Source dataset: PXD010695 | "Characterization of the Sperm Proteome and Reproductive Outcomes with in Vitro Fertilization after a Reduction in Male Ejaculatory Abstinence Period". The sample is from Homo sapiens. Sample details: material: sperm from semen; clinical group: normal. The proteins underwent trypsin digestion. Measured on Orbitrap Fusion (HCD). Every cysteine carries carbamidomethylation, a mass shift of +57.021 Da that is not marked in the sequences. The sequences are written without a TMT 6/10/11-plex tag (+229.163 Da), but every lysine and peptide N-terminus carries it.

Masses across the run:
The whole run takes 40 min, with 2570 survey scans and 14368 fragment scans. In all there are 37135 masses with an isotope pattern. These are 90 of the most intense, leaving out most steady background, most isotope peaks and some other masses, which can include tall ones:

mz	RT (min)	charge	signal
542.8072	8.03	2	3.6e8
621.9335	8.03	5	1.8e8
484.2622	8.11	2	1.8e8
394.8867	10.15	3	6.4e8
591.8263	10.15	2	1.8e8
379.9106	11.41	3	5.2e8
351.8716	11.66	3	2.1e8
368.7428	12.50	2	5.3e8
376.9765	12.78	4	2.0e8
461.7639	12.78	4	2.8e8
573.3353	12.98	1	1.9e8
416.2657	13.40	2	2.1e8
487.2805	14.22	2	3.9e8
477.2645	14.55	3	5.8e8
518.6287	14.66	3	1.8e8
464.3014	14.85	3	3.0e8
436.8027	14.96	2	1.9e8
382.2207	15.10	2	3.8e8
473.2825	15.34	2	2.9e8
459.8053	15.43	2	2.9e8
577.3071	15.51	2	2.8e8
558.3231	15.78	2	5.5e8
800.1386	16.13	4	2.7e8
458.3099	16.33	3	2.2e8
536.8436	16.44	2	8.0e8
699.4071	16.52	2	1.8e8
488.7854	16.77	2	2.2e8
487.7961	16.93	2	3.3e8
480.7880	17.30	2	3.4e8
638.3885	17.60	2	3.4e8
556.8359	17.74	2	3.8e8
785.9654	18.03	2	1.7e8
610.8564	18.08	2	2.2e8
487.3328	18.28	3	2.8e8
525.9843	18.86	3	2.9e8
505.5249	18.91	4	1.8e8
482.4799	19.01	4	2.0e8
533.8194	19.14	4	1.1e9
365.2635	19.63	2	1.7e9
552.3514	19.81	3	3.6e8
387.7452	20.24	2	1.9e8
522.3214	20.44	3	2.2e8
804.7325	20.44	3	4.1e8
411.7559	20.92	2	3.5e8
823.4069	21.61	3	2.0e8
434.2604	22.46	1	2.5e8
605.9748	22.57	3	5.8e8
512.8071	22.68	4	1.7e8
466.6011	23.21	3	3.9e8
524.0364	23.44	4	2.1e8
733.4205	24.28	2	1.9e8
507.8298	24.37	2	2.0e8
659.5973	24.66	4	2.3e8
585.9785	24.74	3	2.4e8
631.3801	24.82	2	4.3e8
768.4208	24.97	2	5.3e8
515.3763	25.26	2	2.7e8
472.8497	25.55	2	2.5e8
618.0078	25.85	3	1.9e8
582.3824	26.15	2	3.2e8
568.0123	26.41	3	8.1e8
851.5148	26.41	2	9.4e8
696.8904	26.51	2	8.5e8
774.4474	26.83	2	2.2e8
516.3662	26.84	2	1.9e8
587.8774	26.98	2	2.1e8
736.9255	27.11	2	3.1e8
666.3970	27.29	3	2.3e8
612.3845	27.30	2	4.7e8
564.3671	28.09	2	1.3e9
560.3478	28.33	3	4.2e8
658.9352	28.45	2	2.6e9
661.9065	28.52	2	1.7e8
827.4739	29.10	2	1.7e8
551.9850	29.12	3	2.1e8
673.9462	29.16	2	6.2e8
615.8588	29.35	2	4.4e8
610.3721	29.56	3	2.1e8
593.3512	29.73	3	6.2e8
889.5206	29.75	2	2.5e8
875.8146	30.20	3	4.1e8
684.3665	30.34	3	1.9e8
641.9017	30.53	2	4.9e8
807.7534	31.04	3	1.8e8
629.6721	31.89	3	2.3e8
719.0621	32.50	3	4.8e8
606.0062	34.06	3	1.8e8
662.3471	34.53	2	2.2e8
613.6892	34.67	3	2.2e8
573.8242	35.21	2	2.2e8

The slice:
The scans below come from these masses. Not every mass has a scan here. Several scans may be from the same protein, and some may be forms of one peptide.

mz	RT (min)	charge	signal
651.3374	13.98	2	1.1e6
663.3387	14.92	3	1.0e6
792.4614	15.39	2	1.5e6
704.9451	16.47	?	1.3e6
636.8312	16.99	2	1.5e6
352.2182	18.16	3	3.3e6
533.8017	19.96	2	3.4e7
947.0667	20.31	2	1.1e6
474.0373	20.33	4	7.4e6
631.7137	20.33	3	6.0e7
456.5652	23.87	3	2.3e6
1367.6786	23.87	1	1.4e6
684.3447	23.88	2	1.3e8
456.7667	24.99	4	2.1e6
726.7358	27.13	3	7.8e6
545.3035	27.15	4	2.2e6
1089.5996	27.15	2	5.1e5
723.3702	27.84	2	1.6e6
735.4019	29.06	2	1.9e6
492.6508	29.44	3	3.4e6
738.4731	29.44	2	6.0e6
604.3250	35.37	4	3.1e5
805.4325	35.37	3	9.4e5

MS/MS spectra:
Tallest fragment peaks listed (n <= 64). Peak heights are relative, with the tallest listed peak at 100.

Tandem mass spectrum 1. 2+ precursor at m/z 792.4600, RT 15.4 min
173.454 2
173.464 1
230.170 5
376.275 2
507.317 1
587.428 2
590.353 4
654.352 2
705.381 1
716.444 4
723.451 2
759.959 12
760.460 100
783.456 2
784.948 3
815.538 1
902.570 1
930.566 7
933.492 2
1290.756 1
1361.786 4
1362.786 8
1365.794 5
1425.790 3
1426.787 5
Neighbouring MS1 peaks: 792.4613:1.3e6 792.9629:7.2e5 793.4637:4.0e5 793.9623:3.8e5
Peptide: KVEDM(+15.99)MK [0.55] or KEVDM(+15.99)MK [0.35]
More than one peptide fits the precursor and some of the fragments.
What each peak is, assuming the first: 230.170 [cleaved tag], 376.275 [y(1)], 507.317 [y(2)], 587.428 [b(1)], 590.353 [y(3)-CH4SO], 654.352 [y(3)], 705.381 [y(4)-CH4SO], 760.460 [p-CH4SO++], 783.456 [p-H2O++], 815.538 [b(3)], 902.570 [a(4)], 930.566 [b(4)], 933.492 [y(6)-CH4SO]

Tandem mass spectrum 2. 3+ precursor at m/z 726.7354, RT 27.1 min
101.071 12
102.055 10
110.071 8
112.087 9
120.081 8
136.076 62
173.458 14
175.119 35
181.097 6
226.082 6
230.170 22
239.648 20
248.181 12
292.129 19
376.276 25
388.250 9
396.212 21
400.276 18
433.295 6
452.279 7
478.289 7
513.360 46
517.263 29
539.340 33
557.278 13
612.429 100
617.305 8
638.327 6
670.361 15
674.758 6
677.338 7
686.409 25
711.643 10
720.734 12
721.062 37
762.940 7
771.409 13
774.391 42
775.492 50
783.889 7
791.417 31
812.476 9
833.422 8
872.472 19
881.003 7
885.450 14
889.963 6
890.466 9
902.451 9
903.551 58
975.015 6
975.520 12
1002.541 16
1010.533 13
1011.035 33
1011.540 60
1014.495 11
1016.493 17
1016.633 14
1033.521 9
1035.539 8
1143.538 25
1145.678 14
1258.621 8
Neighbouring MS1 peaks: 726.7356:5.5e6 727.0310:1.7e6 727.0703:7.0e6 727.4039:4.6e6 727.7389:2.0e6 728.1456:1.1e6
Peptide: GLIVYQLENQPSEFRR [0.99]
What each peak is: 101.071 [imm Q], 102.055 [imm E], 112.087 [imm R-NH3], 120.081 [imm F], 136.076 [imm Y], 175.119 [y(1)], 230.170 [cleaved tag], 239.648 [y(3)++], 292.129 [internal YQ], 396.212 [y(6)++], 400.276 [b(2)], 478.289 [y(3)], 513.360 [b(3)], 517.263 [y(8)++], 612.429 [b(4)], 617.305 [internal PSEFR], 638.327 [y(10)++], 677.338 [y(5)-NH3], 720.734 [p-H2O+++], 721.062 [p-NH3+++], 774.391 [y(6)-NH3], 775.492 [b(5)], 783.889 [y(12)++], 791.417 [y(6)], 833.422 [y(13)++], 889.963 [y(14)++], 890.466 [y(14)++ isotope], 902.451 [y(7)-NH3], 903.551 [b(6)], 1002.541 [b(15)++], 1016.493 [y(8)-NH3], 1016.633 [b(7)], 1033.521 [y(8)], 1145.678 [b(8)], 1258.621 [y(10)-NH3]

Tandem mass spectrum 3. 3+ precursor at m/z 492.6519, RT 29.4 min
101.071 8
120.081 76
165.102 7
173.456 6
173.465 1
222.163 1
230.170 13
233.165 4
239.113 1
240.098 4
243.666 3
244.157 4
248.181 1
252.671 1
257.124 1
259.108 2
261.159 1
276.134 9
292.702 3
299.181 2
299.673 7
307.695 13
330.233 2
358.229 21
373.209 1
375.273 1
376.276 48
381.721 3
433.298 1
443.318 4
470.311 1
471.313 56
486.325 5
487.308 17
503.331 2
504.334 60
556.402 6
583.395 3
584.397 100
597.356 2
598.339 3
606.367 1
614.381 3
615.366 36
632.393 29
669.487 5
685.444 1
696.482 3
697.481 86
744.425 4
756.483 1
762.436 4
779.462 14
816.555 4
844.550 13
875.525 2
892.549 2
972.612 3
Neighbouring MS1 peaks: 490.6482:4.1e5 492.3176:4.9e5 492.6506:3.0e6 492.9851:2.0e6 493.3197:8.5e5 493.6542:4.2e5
Peptide: QLLLFQQK [0.99]
What each peak is: 101.071 [imm Q], 120.081 [imm F], 230.170 [cleaved tag], 233.165 [internal LF-CO], 244.157 [y(2)-NH3++], 252.671 [y(2)++], 257.124 [internal QQ], 261.159 [internal LF], 276.134 [internal FQ], 330.233 [a(1)], 358.229 [b(1)], 376.276 [y(1)], 381.721 [y(4)-NH3++], 443.318 [a(2)], 471.313 [b(2)], 486.325 [y(2)-H2O], 487.308 [y(2)-NH3], 504.334 [y(2)], 556.402 [a(3)], 584.397 [b(3)], 614.381 [y(3)-H2O], 615.366 [y(3)-NH3], 632.393 [y(3)], 669.487 [a(4)], 697.481 [b(4)], 762.436 [y(4)-NH3], 779.462 [y(4)], 816.555 [a(5)], 844.550 [b(5)], 875.525 [y(5)-NH3], 892.549 [y(5)], 972.612 [b(6)]

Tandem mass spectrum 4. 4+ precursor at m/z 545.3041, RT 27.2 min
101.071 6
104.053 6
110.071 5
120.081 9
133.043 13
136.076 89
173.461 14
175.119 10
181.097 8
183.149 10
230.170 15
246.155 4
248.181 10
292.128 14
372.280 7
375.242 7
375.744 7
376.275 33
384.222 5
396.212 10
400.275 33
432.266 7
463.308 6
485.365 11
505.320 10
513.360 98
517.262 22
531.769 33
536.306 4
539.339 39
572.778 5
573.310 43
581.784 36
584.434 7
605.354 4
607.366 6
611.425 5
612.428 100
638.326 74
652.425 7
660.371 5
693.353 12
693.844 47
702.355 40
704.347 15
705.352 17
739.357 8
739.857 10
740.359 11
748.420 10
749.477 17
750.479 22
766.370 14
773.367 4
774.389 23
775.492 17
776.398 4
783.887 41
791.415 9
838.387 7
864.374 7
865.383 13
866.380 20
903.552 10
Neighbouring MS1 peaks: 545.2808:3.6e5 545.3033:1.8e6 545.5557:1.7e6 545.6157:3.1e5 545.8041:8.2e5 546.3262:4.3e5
Same neutral mass as scan 2, at another charge and at about the same time. Recurring here: scan 2's b(5), b(6), y(1), y(6), y(6)++, y(8)++, y(10)++ and y(12)++.
Peptide: GLIVYQLENQPSEFRR [0.99]
What each peak is: 101.071 [imm Q], 120.081 [imm F], 136.076 [imm Y], 175.119 [y(1)], 230.170 [cleaved tag], 292.128 [internal YQ], 372.280 [a(2)], 396.212 [y(6)++], 400.275 [b(2)], 485.365 [a(3)], 513.360 [b(3)], 517.262 [y(8)++], 572.778 [y(9)-H2O++], 581.784 [y(9)++], 584.434 [a(4)], 612.428 [b(4)], 638.326 [y(10)++], 693.353 [y(11)-H2O++], 693.844 [y(11)-NH3++], 702.355 [y(11)++], 774.389 [y(6)-NH3], 775.492 [b(5)], 783.887 [y(12)++], 791.415 [y(6)], 903.552 [b(6)]

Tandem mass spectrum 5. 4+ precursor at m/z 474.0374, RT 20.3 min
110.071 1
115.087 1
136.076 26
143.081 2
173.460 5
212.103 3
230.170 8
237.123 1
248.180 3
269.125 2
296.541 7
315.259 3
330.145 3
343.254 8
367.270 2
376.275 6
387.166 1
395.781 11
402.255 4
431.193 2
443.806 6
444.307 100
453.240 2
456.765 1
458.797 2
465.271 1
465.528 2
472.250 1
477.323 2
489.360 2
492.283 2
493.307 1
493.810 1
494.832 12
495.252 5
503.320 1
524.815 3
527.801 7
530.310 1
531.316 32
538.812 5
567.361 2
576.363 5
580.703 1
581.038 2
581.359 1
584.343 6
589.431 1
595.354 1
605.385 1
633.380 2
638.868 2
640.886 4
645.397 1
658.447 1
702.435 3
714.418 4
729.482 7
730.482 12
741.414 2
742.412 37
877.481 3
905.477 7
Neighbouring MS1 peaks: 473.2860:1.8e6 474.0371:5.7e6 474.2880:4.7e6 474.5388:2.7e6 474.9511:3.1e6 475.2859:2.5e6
Peptide: IMGPNYTPGKK [0.99]
What each peak is: 136.076 [imm Y], 212.103 [internal PN], 230.170 [cleaved tag], 269.125 [internal GPN], 296.541 [y(4)+++], 315.259 [a(1)], 343.254 [b(1)], 367.270 [y(2)++], 376.275 [y(1)], 395.781 [y(3)++], 444.307 [y(4)++], 494.832 [y(5)++], 503.320 [a(3)], 531.316 [b(3)], 567.361 [y(6)-H2O++], 576.363 [y(6)++], 633.380 [y(7)++], 714.418 [a(5)], 742.412 [b(5)], 877.481 [a(6)], 905.477 [b(6)]

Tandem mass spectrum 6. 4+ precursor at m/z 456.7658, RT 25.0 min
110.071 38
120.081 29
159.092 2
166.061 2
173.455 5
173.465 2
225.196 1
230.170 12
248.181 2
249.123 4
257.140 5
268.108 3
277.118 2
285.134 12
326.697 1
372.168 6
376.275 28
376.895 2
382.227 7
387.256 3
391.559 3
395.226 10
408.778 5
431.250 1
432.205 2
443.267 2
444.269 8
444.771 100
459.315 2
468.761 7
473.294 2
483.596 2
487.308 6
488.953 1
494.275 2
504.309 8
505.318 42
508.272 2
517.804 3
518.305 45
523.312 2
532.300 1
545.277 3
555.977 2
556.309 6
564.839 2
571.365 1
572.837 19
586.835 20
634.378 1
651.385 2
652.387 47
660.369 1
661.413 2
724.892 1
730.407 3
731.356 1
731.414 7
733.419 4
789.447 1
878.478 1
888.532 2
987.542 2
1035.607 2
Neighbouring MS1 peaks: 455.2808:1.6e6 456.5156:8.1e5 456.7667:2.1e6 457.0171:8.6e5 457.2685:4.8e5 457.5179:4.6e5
Peptide: WKDFHFEK [0.99]
What each peak is: 110.071 [imm H], 120.081 [imm F], 159.092 [imm W], 230.170 [cleaved tag], 249.123 [internal FE-CO], 257.140 [internal FH-CO], 277.118 [internal FE], 285.134 [internal FH], 326.697 [y(3)++], 376.275 [y(1)], 387.256 [b(2)++], 391.559 [b(5)+++], 395.226 [y(4)++], 432.205 [internal FHF], 444.771 [b(3)++], 468.761 [y(5)++], 473.294 [internal KD], 483.596 [b(7)+++], 487.308 [y(2)-H2O], 505.318 [y(2)], 518.305 [b(4)++], 586.835 [b(5)++], 634.378 [y(3)-H2O], 652.387 [y(3)], 660.369 [b(6)++], 724.892 [b(7)++], 789.447 [y(4)], 888.532 [b(3)], 1035.607 [b(4)]

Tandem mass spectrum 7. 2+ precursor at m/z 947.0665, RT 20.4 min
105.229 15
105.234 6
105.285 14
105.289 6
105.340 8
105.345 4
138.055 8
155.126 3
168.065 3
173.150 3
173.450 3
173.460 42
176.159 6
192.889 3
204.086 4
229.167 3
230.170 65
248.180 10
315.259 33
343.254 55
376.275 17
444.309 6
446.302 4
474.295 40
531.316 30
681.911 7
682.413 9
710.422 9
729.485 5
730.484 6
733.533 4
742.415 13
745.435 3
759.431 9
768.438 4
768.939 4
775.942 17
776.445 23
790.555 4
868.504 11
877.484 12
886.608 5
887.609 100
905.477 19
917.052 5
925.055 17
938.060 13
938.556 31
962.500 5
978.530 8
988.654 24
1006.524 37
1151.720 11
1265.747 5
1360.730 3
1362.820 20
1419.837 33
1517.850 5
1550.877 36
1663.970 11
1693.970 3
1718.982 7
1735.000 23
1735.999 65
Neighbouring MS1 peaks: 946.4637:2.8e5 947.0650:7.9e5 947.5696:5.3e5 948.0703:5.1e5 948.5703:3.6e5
Same neutral mass as scan 5, at another charge and at about the same time. The peaks in common include scan 5's b(1), b(3), b(5), b(6) and y(1).
Peptide: IMGPNYTPGKK [0.99]
What each peak is: 230.170 [cleaved tag], 315.259 [a(1)], 343.254 [b(1)], 376.275 [y(1)], 446.302 [a(2)], 474.295 [b(2)], 531.316 [b(3)], 681.911 [y(8)++], 682.413 [y(8)++ isotope], 710.422 [y(9)++], 733.533 [y(2)], 742.415 [b(5)], 759.431 [b(10)++], 775.942 [y(10)++], 776.445 [y(10)++ isotope], 790.555 [y(3)], 877.484 [a(6)], 887.609 [y(4)], 905.477 [b(6)], 938.060 [p-H2O++], 938.556 [p-NH3++], 978.530 [a(7)], 988.654 [y(5)], 1006.524 [b(7)], 1151.720 [y(6)], 1362.820 [y(8)], 1419.837 [y(9)], 1517.850 [b(10)], 1550.877 [y(10)]

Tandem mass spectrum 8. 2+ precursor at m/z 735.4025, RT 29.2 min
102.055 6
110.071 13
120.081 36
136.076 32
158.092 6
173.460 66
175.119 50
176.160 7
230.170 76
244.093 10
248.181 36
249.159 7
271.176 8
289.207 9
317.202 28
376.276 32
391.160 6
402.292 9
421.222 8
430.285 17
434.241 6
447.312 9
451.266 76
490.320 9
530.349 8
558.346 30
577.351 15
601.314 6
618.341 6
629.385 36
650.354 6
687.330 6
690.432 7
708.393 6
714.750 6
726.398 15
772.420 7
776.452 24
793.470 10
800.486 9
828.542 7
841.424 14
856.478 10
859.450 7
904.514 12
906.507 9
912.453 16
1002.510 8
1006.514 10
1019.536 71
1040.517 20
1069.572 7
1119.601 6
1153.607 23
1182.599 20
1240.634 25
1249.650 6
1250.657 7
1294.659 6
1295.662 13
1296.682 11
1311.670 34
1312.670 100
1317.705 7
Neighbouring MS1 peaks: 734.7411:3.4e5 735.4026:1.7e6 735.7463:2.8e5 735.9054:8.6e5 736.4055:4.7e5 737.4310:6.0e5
Peptide: SLQAFQDYIR [0.99]
What each peak is: 120.081 [imm F], 136.076 [imm Y], 158.092 [y(1)-NH3], 175.119 [y(1)], 230.170 [cleaved tag], 244.093 [internal QD], 271.176 [y(2)-NH3], 289.207 [a(1)], 317.202 [b(1)], 391.160 [internal FQD], 402.292 [a(2)], 430.285 [b(2)], 434.241 [y(3)-NH3], 451.266 [y(3)], 530.349 [a(3)], 558.346 [b(3)], 629.385 [b(4)], 726.398 [p-H2O++], 776.452 [b(5)], 841.424 [y(6)], 904.514 [b(6)], 912.453 [y(7)], 1002.510 [b(7)-NH3], 1019.536 [b(7)], 1040.517 [y(8)], 1153.607 [y(9)], 1182.599 [b(8)]

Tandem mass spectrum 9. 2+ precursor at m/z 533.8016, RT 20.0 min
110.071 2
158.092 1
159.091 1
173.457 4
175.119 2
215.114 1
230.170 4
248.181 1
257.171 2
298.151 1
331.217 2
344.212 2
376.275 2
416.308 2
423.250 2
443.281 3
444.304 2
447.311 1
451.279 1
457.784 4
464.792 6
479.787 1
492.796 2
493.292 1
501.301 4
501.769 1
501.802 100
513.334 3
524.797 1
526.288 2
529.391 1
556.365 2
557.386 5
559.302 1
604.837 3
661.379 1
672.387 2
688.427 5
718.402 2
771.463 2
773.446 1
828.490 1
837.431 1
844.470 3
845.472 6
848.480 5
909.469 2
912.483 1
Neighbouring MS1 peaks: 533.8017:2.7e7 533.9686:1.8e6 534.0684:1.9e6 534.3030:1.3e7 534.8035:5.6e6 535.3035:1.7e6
Peptide: TILMM(+15.99)GR [0.85]
What each peak is: 158.092 [y(1)-NH3], 175.119 [y(1)], 215.114 [y(2)-NH3], 230.170 [cleaved tag], 331.217 [b(1)], 416.308 [a(2)], 444.304 [b(2)], 501.802 [p-CH4SO++], 524.797 [p-H2O++], 529.391 [a(3)], 557.386 [b(3)], 559.302 [y(5)-CH4SO], 672.387 [y(6)-CH4SO], 688.427 [b(4)], 771.463 [b(5)-CH4SO], 828.490 [b(6)-CH4SO]

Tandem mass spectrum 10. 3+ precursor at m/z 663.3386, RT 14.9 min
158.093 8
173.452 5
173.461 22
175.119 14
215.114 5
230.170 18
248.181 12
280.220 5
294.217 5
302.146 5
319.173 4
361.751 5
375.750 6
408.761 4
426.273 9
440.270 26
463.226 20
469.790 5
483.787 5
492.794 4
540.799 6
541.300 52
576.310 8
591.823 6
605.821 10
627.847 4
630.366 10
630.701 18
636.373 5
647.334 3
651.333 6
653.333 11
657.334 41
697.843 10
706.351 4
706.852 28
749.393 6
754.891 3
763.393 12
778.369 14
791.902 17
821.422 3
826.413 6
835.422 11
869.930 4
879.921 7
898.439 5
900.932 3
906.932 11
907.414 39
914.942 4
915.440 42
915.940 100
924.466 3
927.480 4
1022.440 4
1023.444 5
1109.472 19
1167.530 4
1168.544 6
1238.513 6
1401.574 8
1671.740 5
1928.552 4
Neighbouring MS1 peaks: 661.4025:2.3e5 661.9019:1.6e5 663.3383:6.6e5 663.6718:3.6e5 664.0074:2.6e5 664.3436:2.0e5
Peptide: KYESDEDSLGSSGR [0.99]
What each peak is: 158.093 [y(1)-NH3], 175.119 [y(1)], 215.114 [y(2)-NH3], 230.170 [cleaved tag], 294.217 [b(1)++], 302.146 [y(3)-NH3], 319.173 [y(3)], 375.750 [b(2)++], 440.270 [b(3)++], 463.226 [y(5)], 483.787 [b(4)++], 541.300 [b(5)++], 576.310 [y(6)], 605.821 [b(6)++], 657.334 [p-H2O+++], 697.843 [b(8)-H2O++], 706.852 [b(8)++], 763.393 [b(9)++], 778.369 [y(8)], 791.902 [b(10)++], 826.413 [b(11)-H2O++], 835.422 [b(11)++], 869.930 [b(12)-H2O++], 898.439 [b(13)-H2O++], 907.414 [y(9)], 1022.440 [y(10)], 1023.444 [y(10) isotope], 1109.472 [y(11)], 1238.513 [y(12)], 1401.574 [y(13)]

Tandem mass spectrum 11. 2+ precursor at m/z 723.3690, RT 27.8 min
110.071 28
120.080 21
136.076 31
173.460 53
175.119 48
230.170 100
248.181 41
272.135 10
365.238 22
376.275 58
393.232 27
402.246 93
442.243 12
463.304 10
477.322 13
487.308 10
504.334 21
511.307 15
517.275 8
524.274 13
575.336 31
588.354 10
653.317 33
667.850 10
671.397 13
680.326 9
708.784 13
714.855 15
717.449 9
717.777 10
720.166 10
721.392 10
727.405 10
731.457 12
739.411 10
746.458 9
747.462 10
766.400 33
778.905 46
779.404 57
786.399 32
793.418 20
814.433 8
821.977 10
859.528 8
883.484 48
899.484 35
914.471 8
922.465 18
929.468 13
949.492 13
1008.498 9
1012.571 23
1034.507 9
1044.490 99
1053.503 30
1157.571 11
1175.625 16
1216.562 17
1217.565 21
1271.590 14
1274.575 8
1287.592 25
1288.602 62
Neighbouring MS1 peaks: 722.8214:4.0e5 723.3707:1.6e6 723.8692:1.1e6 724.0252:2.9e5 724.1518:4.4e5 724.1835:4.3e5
Peptide: YMELYDLNR [0.99]
What each peak is: 136.076 [imm Y], 175.119 [y(1)], 230.170 [cleaved tag], 272.135 [y(2)-NH3], 365.238 [a(1)], 393.232 [b(1)], 402.246 [y(3)], 517.275 [y(4)], 524.274 [b(2)], 653.317 [b(3)], 714.855 [p-NH3++], 766.400 [b(4)], 793.418 [y(6)], 922.465 [y(7)], 929.468 [b(5)], 1044.490 [b(6)], 1053.503 [y(8)], 1157.571 [b(7)]

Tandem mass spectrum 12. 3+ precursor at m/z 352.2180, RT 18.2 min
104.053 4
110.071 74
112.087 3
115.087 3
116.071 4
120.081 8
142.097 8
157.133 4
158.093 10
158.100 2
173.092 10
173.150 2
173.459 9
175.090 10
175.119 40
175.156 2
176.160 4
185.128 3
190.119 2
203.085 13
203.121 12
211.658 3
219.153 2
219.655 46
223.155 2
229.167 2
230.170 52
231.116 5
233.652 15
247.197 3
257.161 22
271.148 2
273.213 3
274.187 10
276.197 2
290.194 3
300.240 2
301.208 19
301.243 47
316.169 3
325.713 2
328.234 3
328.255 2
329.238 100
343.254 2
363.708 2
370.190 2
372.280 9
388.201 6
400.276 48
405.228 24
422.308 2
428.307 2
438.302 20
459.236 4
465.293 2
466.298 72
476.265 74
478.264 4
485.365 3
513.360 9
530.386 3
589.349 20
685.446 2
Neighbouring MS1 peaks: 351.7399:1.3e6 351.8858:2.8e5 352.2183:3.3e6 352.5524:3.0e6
Peptide: VHLAMVR [0.99]
What each peak is: 104.053 [imm M], 110.071 [imm H], 112.087 [imm R-NH3], 157.133 [internal LA-CO], 158.093 [y(1)-NH3], 175.090 [internal AM-CO], 175.119 [y(1)], 185.128 [internal LA], 203.085 [internal AM], 203.121 [internal MV-CO], 230.170 [cleaved tag], 231.116 [internal MV], 233.652 [b(2)++], 257.161 [y(2)-NH3], 274.187 [y(2)], 290.194 [b(3)++], 301.243 [a(1)], 316.169 [internal LAM], 325.713 [b(4)++], 329.238 [b(1)], 363.708 [y(6)++], 388.201 [y(3)-NH3], 405.228 [y(3)], 438.302 [a(2)], 459.236 [y(4)-NH3], 466.298 [b(2)], 476.265 [y(4)], 589.349 [y(5)]

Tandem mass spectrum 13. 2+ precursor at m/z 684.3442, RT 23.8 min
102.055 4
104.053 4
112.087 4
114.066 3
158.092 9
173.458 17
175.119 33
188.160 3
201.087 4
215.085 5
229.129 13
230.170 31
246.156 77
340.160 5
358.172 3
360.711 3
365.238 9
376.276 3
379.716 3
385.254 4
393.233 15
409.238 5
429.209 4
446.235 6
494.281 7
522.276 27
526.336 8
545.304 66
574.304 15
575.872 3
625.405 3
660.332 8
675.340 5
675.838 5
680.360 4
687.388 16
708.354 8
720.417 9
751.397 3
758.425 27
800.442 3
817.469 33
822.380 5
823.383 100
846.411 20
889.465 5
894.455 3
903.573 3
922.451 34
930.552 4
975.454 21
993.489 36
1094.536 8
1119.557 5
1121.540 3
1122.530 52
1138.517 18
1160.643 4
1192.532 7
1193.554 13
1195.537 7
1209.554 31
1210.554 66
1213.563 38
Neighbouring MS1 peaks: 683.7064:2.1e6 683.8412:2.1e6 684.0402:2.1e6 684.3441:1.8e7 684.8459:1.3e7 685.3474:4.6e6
Peptide: YEWDVAEAR [0.99]
What each peak is: 102.055 [imm E], 112.087 [imm R-NH3], 158.092 [y(1)-NH3], 175.119 [y(1)], 201.087 [internal AE], 229.129 [y(2)-NH3], 230.170 [cleaved tag], 246.156 [y(2)], 358.172 [y(3)-NH3], 365.238 [a(1)], 393.233 [b(1)], 429.209 [y(4)-NH3], 446.235 [y(4)], 494.281 [a(2)], 522.276 [b(2)], 545.304 [y(5)], 660.332 [y(6)], 675.340 [p-H2O++], 675.838 [p-H2O++ isotope], 680.360 [a(3)], 708.354 [b(3)], 823.383 [b(4)], 846.411 [y(7)], 894.455 [a(5)], 922.451 [b(5)], 975.454 [y(8)], 993.489 [b(6)], 1094.536 [a(7)], 1122.530 [b(7)]
Likely also present: AASDIAMTELPPTHPIR, 3+, precursor 683.71. Ions: 385.254 [y(3)], 574.304 [b(4)], 687.388 [b(5)], 720.417 [y(6)], 758.425 [b(6)], 817.469 [y(7)], 889.465 [b(7)], 930.552 [y(8)], 1119.557 [b(9)], 1160.643 [y(10)]

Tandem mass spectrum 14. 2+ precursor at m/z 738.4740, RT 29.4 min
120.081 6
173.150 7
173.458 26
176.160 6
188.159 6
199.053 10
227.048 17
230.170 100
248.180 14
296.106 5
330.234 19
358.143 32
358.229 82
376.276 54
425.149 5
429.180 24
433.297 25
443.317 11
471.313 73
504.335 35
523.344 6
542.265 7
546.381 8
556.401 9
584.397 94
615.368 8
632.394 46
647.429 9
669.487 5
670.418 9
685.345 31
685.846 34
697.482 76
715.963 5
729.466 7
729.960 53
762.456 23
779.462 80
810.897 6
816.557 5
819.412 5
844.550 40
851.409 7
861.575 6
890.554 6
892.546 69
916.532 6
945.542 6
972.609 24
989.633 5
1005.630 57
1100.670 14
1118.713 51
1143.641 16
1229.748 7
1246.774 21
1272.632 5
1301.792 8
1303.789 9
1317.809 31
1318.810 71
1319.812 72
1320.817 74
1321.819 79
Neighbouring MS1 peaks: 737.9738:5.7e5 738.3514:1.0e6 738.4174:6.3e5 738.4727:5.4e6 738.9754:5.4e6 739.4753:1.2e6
The same neutral mass as scan 3, at another charge and at about the same time. Recurring here: that scan's b(4), b(5), b(6), y(1), y(2), y(3), y(4) and y(5).
Peptide: QLLLFQQK [0.99]
What each peak is: 120.081 [imm F], 230.170 [cleaved tag], 330.234 [a(1)], 358.229 [b(1)], 376.276 [y(1)], 443.317 [a(2)], 471.313 [b(2)], 504.335 [y(2)], 556.401 [a(3)], 584.397 [b(3)], 615.368 [y(3)-NH3], 632.394 [y(3)], 669.487 [a(4)], 697.482 [b(4)], 729.466 [p-H2O++], 729.960 [p-NH3++], 779.462 [y(4)], 816.557 [a(5)], 844.550 [b(5)], 892.546 [y(5)], 972.609 [b(6)], 1005.630 [y(6)], 1100.670 [b(7)], 1118.713 [y(7)]

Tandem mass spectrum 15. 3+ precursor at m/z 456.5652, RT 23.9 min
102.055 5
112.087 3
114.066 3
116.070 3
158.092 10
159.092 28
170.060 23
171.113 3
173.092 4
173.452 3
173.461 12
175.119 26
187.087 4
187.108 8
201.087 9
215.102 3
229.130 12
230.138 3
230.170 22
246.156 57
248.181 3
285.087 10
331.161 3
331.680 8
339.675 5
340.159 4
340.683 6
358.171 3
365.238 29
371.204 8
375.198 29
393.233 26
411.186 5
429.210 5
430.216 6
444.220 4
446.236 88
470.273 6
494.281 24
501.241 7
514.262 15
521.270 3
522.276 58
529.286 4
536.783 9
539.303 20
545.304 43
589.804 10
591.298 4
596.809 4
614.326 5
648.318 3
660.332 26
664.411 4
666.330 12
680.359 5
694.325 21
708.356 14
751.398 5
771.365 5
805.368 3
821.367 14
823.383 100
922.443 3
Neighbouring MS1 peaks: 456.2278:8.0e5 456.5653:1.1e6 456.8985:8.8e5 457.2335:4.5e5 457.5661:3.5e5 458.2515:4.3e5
Same neutral mass as scan 13, at another charge and at about the same time. Recurring here: that scan's b(3), b(4), b(5), y(1), y(2), y(4), y(5) and y(6).
Peptide: YEWDVAEAR [0.99]
What each peak is: 102.055 [imm E], 112.087 [imm R-NH3], 158.092 [y(1)-NH3], 159.092 [imm W], 171.113 [internal VA], 173.092 [internal AE-CO], 175.119 [y(1)], 187.108 [internal DV-CO], 201.087 [internal AE], 215.102 [internal DV], 229.130 [y(2)-NH3], 230.170 [cleaved tag], 246.156 [y(2)], 358.171 [y(3)-NH3], 365.238 [a(1)], 375.198 [y(3)], 393.233 [b(1)], 429.210 [y(4)-NH3], 446.236 [y(4)], 494.281 [a(2)], 522.276 [b(2)], 545.304 [y(5)], 660.332 [y(6)], 680.359 [a(3)], 708.356 [b(3)], 805.368 [b(4)-H2O], 823.383 [b(4)], 922.443 [b(5)]

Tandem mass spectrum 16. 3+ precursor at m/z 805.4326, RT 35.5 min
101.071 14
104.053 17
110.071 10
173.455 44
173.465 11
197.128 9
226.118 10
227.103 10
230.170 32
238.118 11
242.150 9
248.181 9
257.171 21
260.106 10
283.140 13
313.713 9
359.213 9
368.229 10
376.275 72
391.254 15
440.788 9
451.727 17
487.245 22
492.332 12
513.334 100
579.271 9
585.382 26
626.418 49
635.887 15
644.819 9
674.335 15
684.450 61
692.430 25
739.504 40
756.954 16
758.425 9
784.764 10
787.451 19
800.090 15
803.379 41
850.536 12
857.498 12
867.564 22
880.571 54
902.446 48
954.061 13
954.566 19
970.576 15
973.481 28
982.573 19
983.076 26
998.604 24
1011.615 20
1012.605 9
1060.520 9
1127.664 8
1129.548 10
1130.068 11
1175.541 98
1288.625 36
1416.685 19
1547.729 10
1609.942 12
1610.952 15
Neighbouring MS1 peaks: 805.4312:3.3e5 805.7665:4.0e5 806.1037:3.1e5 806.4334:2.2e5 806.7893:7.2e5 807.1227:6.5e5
Peptide: EWEEVASDIQMQLLHK [0.99]
What each peak is: 101.071 [imm Q], 104.053 [imm M], 110.071 [imm H], 230.170 [cleaved tag], 242.150 [internal IQ], 257.171 [y(2)++], 260.106 [internal QM], 313.713 [y(3)++], 359.213 [b(1)], 376.275 [y(1)], 513.334 [y(2)], 626.418 [y(3)], 674.335 [b(3)], 739.504 [y(4)], 803.379 [b(4)], 850.536 [y(5)-NH3], 867.564 [y(5)], 902.446 [b(5)], 973.481 [b(6)], 998.604 [y(6)], 1060.520 [b(7)], 1175.541 [b(8)], 1288.625 [b(9)], 1416.685 [b(10)], 1547.729 [b(11)]

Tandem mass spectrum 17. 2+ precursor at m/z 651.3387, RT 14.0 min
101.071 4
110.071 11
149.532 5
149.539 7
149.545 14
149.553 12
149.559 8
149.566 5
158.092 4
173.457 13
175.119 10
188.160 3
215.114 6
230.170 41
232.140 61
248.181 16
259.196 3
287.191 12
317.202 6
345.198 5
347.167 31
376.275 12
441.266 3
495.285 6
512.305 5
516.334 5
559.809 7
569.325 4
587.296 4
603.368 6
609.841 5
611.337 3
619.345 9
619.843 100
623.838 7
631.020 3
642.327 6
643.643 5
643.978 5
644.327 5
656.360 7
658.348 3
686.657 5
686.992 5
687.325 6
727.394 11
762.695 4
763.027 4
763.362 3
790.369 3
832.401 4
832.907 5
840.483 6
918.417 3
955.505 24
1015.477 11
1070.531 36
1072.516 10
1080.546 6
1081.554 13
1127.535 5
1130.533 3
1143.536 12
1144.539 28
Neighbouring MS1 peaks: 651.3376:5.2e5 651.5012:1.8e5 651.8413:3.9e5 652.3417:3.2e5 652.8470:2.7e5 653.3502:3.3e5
Peptide: GPGAGSALDDGR [0.99]
What each peak is: 158.092 [y(1)-NH3], 175.119 [y(1)], 215.114 [y(2)-NH3], 230.170 [cleaved tag], 232.140 [y(2)], 259.196 [a(1)], 287.191 [b(1)], 347.167 [y(3)], 441.266 [b(3)], 512.305 [b(4)], 569.325 [b(5)], 642.327 [p-H2O++], 656.360 [b(6)], 727.394 [b(7)], 790.369 [y(8)], 840.483 [b(8)], 955.505 [b(9)], 1015.477 [y(11)], 1070.531 [b(10)]

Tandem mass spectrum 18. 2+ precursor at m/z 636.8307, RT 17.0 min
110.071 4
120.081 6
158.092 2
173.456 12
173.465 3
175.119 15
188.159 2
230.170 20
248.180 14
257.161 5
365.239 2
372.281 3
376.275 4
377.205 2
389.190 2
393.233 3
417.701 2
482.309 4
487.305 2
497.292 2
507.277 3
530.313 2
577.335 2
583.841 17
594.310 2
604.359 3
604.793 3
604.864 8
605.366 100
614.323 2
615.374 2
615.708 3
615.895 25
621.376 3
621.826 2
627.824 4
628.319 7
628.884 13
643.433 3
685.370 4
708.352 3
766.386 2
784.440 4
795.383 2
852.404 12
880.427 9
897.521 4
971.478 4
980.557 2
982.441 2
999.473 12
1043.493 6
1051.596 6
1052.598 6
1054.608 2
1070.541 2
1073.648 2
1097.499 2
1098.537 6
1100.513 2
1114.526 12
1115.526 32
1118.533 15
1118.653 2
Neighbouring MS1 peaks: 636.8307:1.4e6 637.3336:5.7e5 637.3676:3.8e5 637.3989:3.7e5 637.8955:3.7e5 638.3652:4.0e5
Peptide: YNSNSGFVR [0.99]
What each peak is: 120.081 [imm F], 158.092 [y(1)-NH3], 175.119 [y(1)], 230.170 [cleaved tag], 257.161 [y(2)-NH3], 365.239 [a(1)], 393.233 [b(1)], 507.277 [b(2)], 594.310 [b(3)], 627.824 [p-H2O++], 628.319 [p-NH3++], 708.352 [b(4)], 766.386 [y(7)], 795.383 [b(5)], 852.404 [b(6)], 880.427 [y(8)], 971.478 [a(7)], 982.441 [b(7)-NH3], 999.473 [b(7)], 1070.541 [a(8)], 1098.537 [b(8)]

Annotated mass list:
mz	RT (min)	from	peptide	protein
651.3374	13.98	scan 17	GPGAGSALDDGR	AP2A1
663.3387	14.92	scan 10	KYESDEDSLGSSGR	EEF2K
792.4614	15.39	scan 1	KVEDM(+15.99)MK (uncertain)	EEF2, if the peptide is right
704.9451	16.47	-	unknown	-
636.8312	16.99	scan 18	YNSNSGFVR	EEF2K
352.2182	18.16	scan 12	VHLAMVR	EEF2K
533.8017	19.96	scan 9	TILMM(+15.99)GR	EEF2
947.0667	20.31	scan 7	IMGPNYTPGKK	EEF2
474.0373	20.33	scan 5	IMGPNYTPGKK	EEF2
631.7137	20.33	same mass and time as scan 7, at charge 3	IMGPNYTPGKK	EEF2
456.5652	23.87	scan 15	YEWDVAEAR	EEF2
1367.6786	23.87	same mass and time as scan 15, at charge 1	YEWDVAEAR	EEF2
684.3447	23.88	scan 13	YEWDVAEAR	EEF2
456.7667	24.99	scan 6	WKDFHFEK	RIGI
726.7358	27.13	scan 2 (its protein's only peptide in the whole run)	GLIVYQLENQPSEFRR	RAE1 (rests on one peptide)
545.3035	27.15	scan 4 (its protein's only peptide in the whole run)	GLIVYQLENQPSEFRR	RAE1 (rests on one peptide)
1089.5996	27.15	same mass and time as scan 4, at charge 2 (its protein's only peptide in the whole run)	GLIVYQLENQPSEFRR	RAE1 (rests on one peptide)
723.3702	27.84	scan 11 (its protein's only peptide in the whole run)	YMELYDLNR	BBS2 (rests on one peptide)
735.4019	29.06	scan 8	SLQAFQDYIR	RIGI
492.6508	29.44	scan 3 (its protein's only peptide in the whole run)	QLLLFQQK	CCDC65 (rests on one peptide)
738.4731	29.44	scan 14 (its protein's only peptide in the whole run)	QLLLFQQK	CCDC65 (rests on one peptide)
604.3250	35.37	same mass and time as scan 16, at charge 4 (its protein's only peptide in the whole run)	EWEEVASDIQMQLLHK	CAPN11 (rests on one peptide)
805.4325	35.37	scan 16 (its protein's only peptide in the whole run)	EWEEVASDIQMQLLHK	CAPN11 (rests on one peptide)

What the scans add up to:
- Scans 5, 7, 9, 13 and 15: 3 peptides of Elongation factor 2 (EEF2, P13639). These scans cover residues 429-439, 450-456 and 639-647 of its 858 residues. Scan 1 may belong here too.
- Scans 6 and 8: 2 peptides of Antiviral innate immune response receptor RIG-I (RIGI, O95786). These scans cover residues 8-17 and 908-915 of its 925 residues.
- Scans 10, 12 and 18: 3 peptides of Eukaryotic elongation factor 2 kinase (EEF2K, O00418). These scans cover residues 239-247, 467-480 and 526-532 of its 725 residues.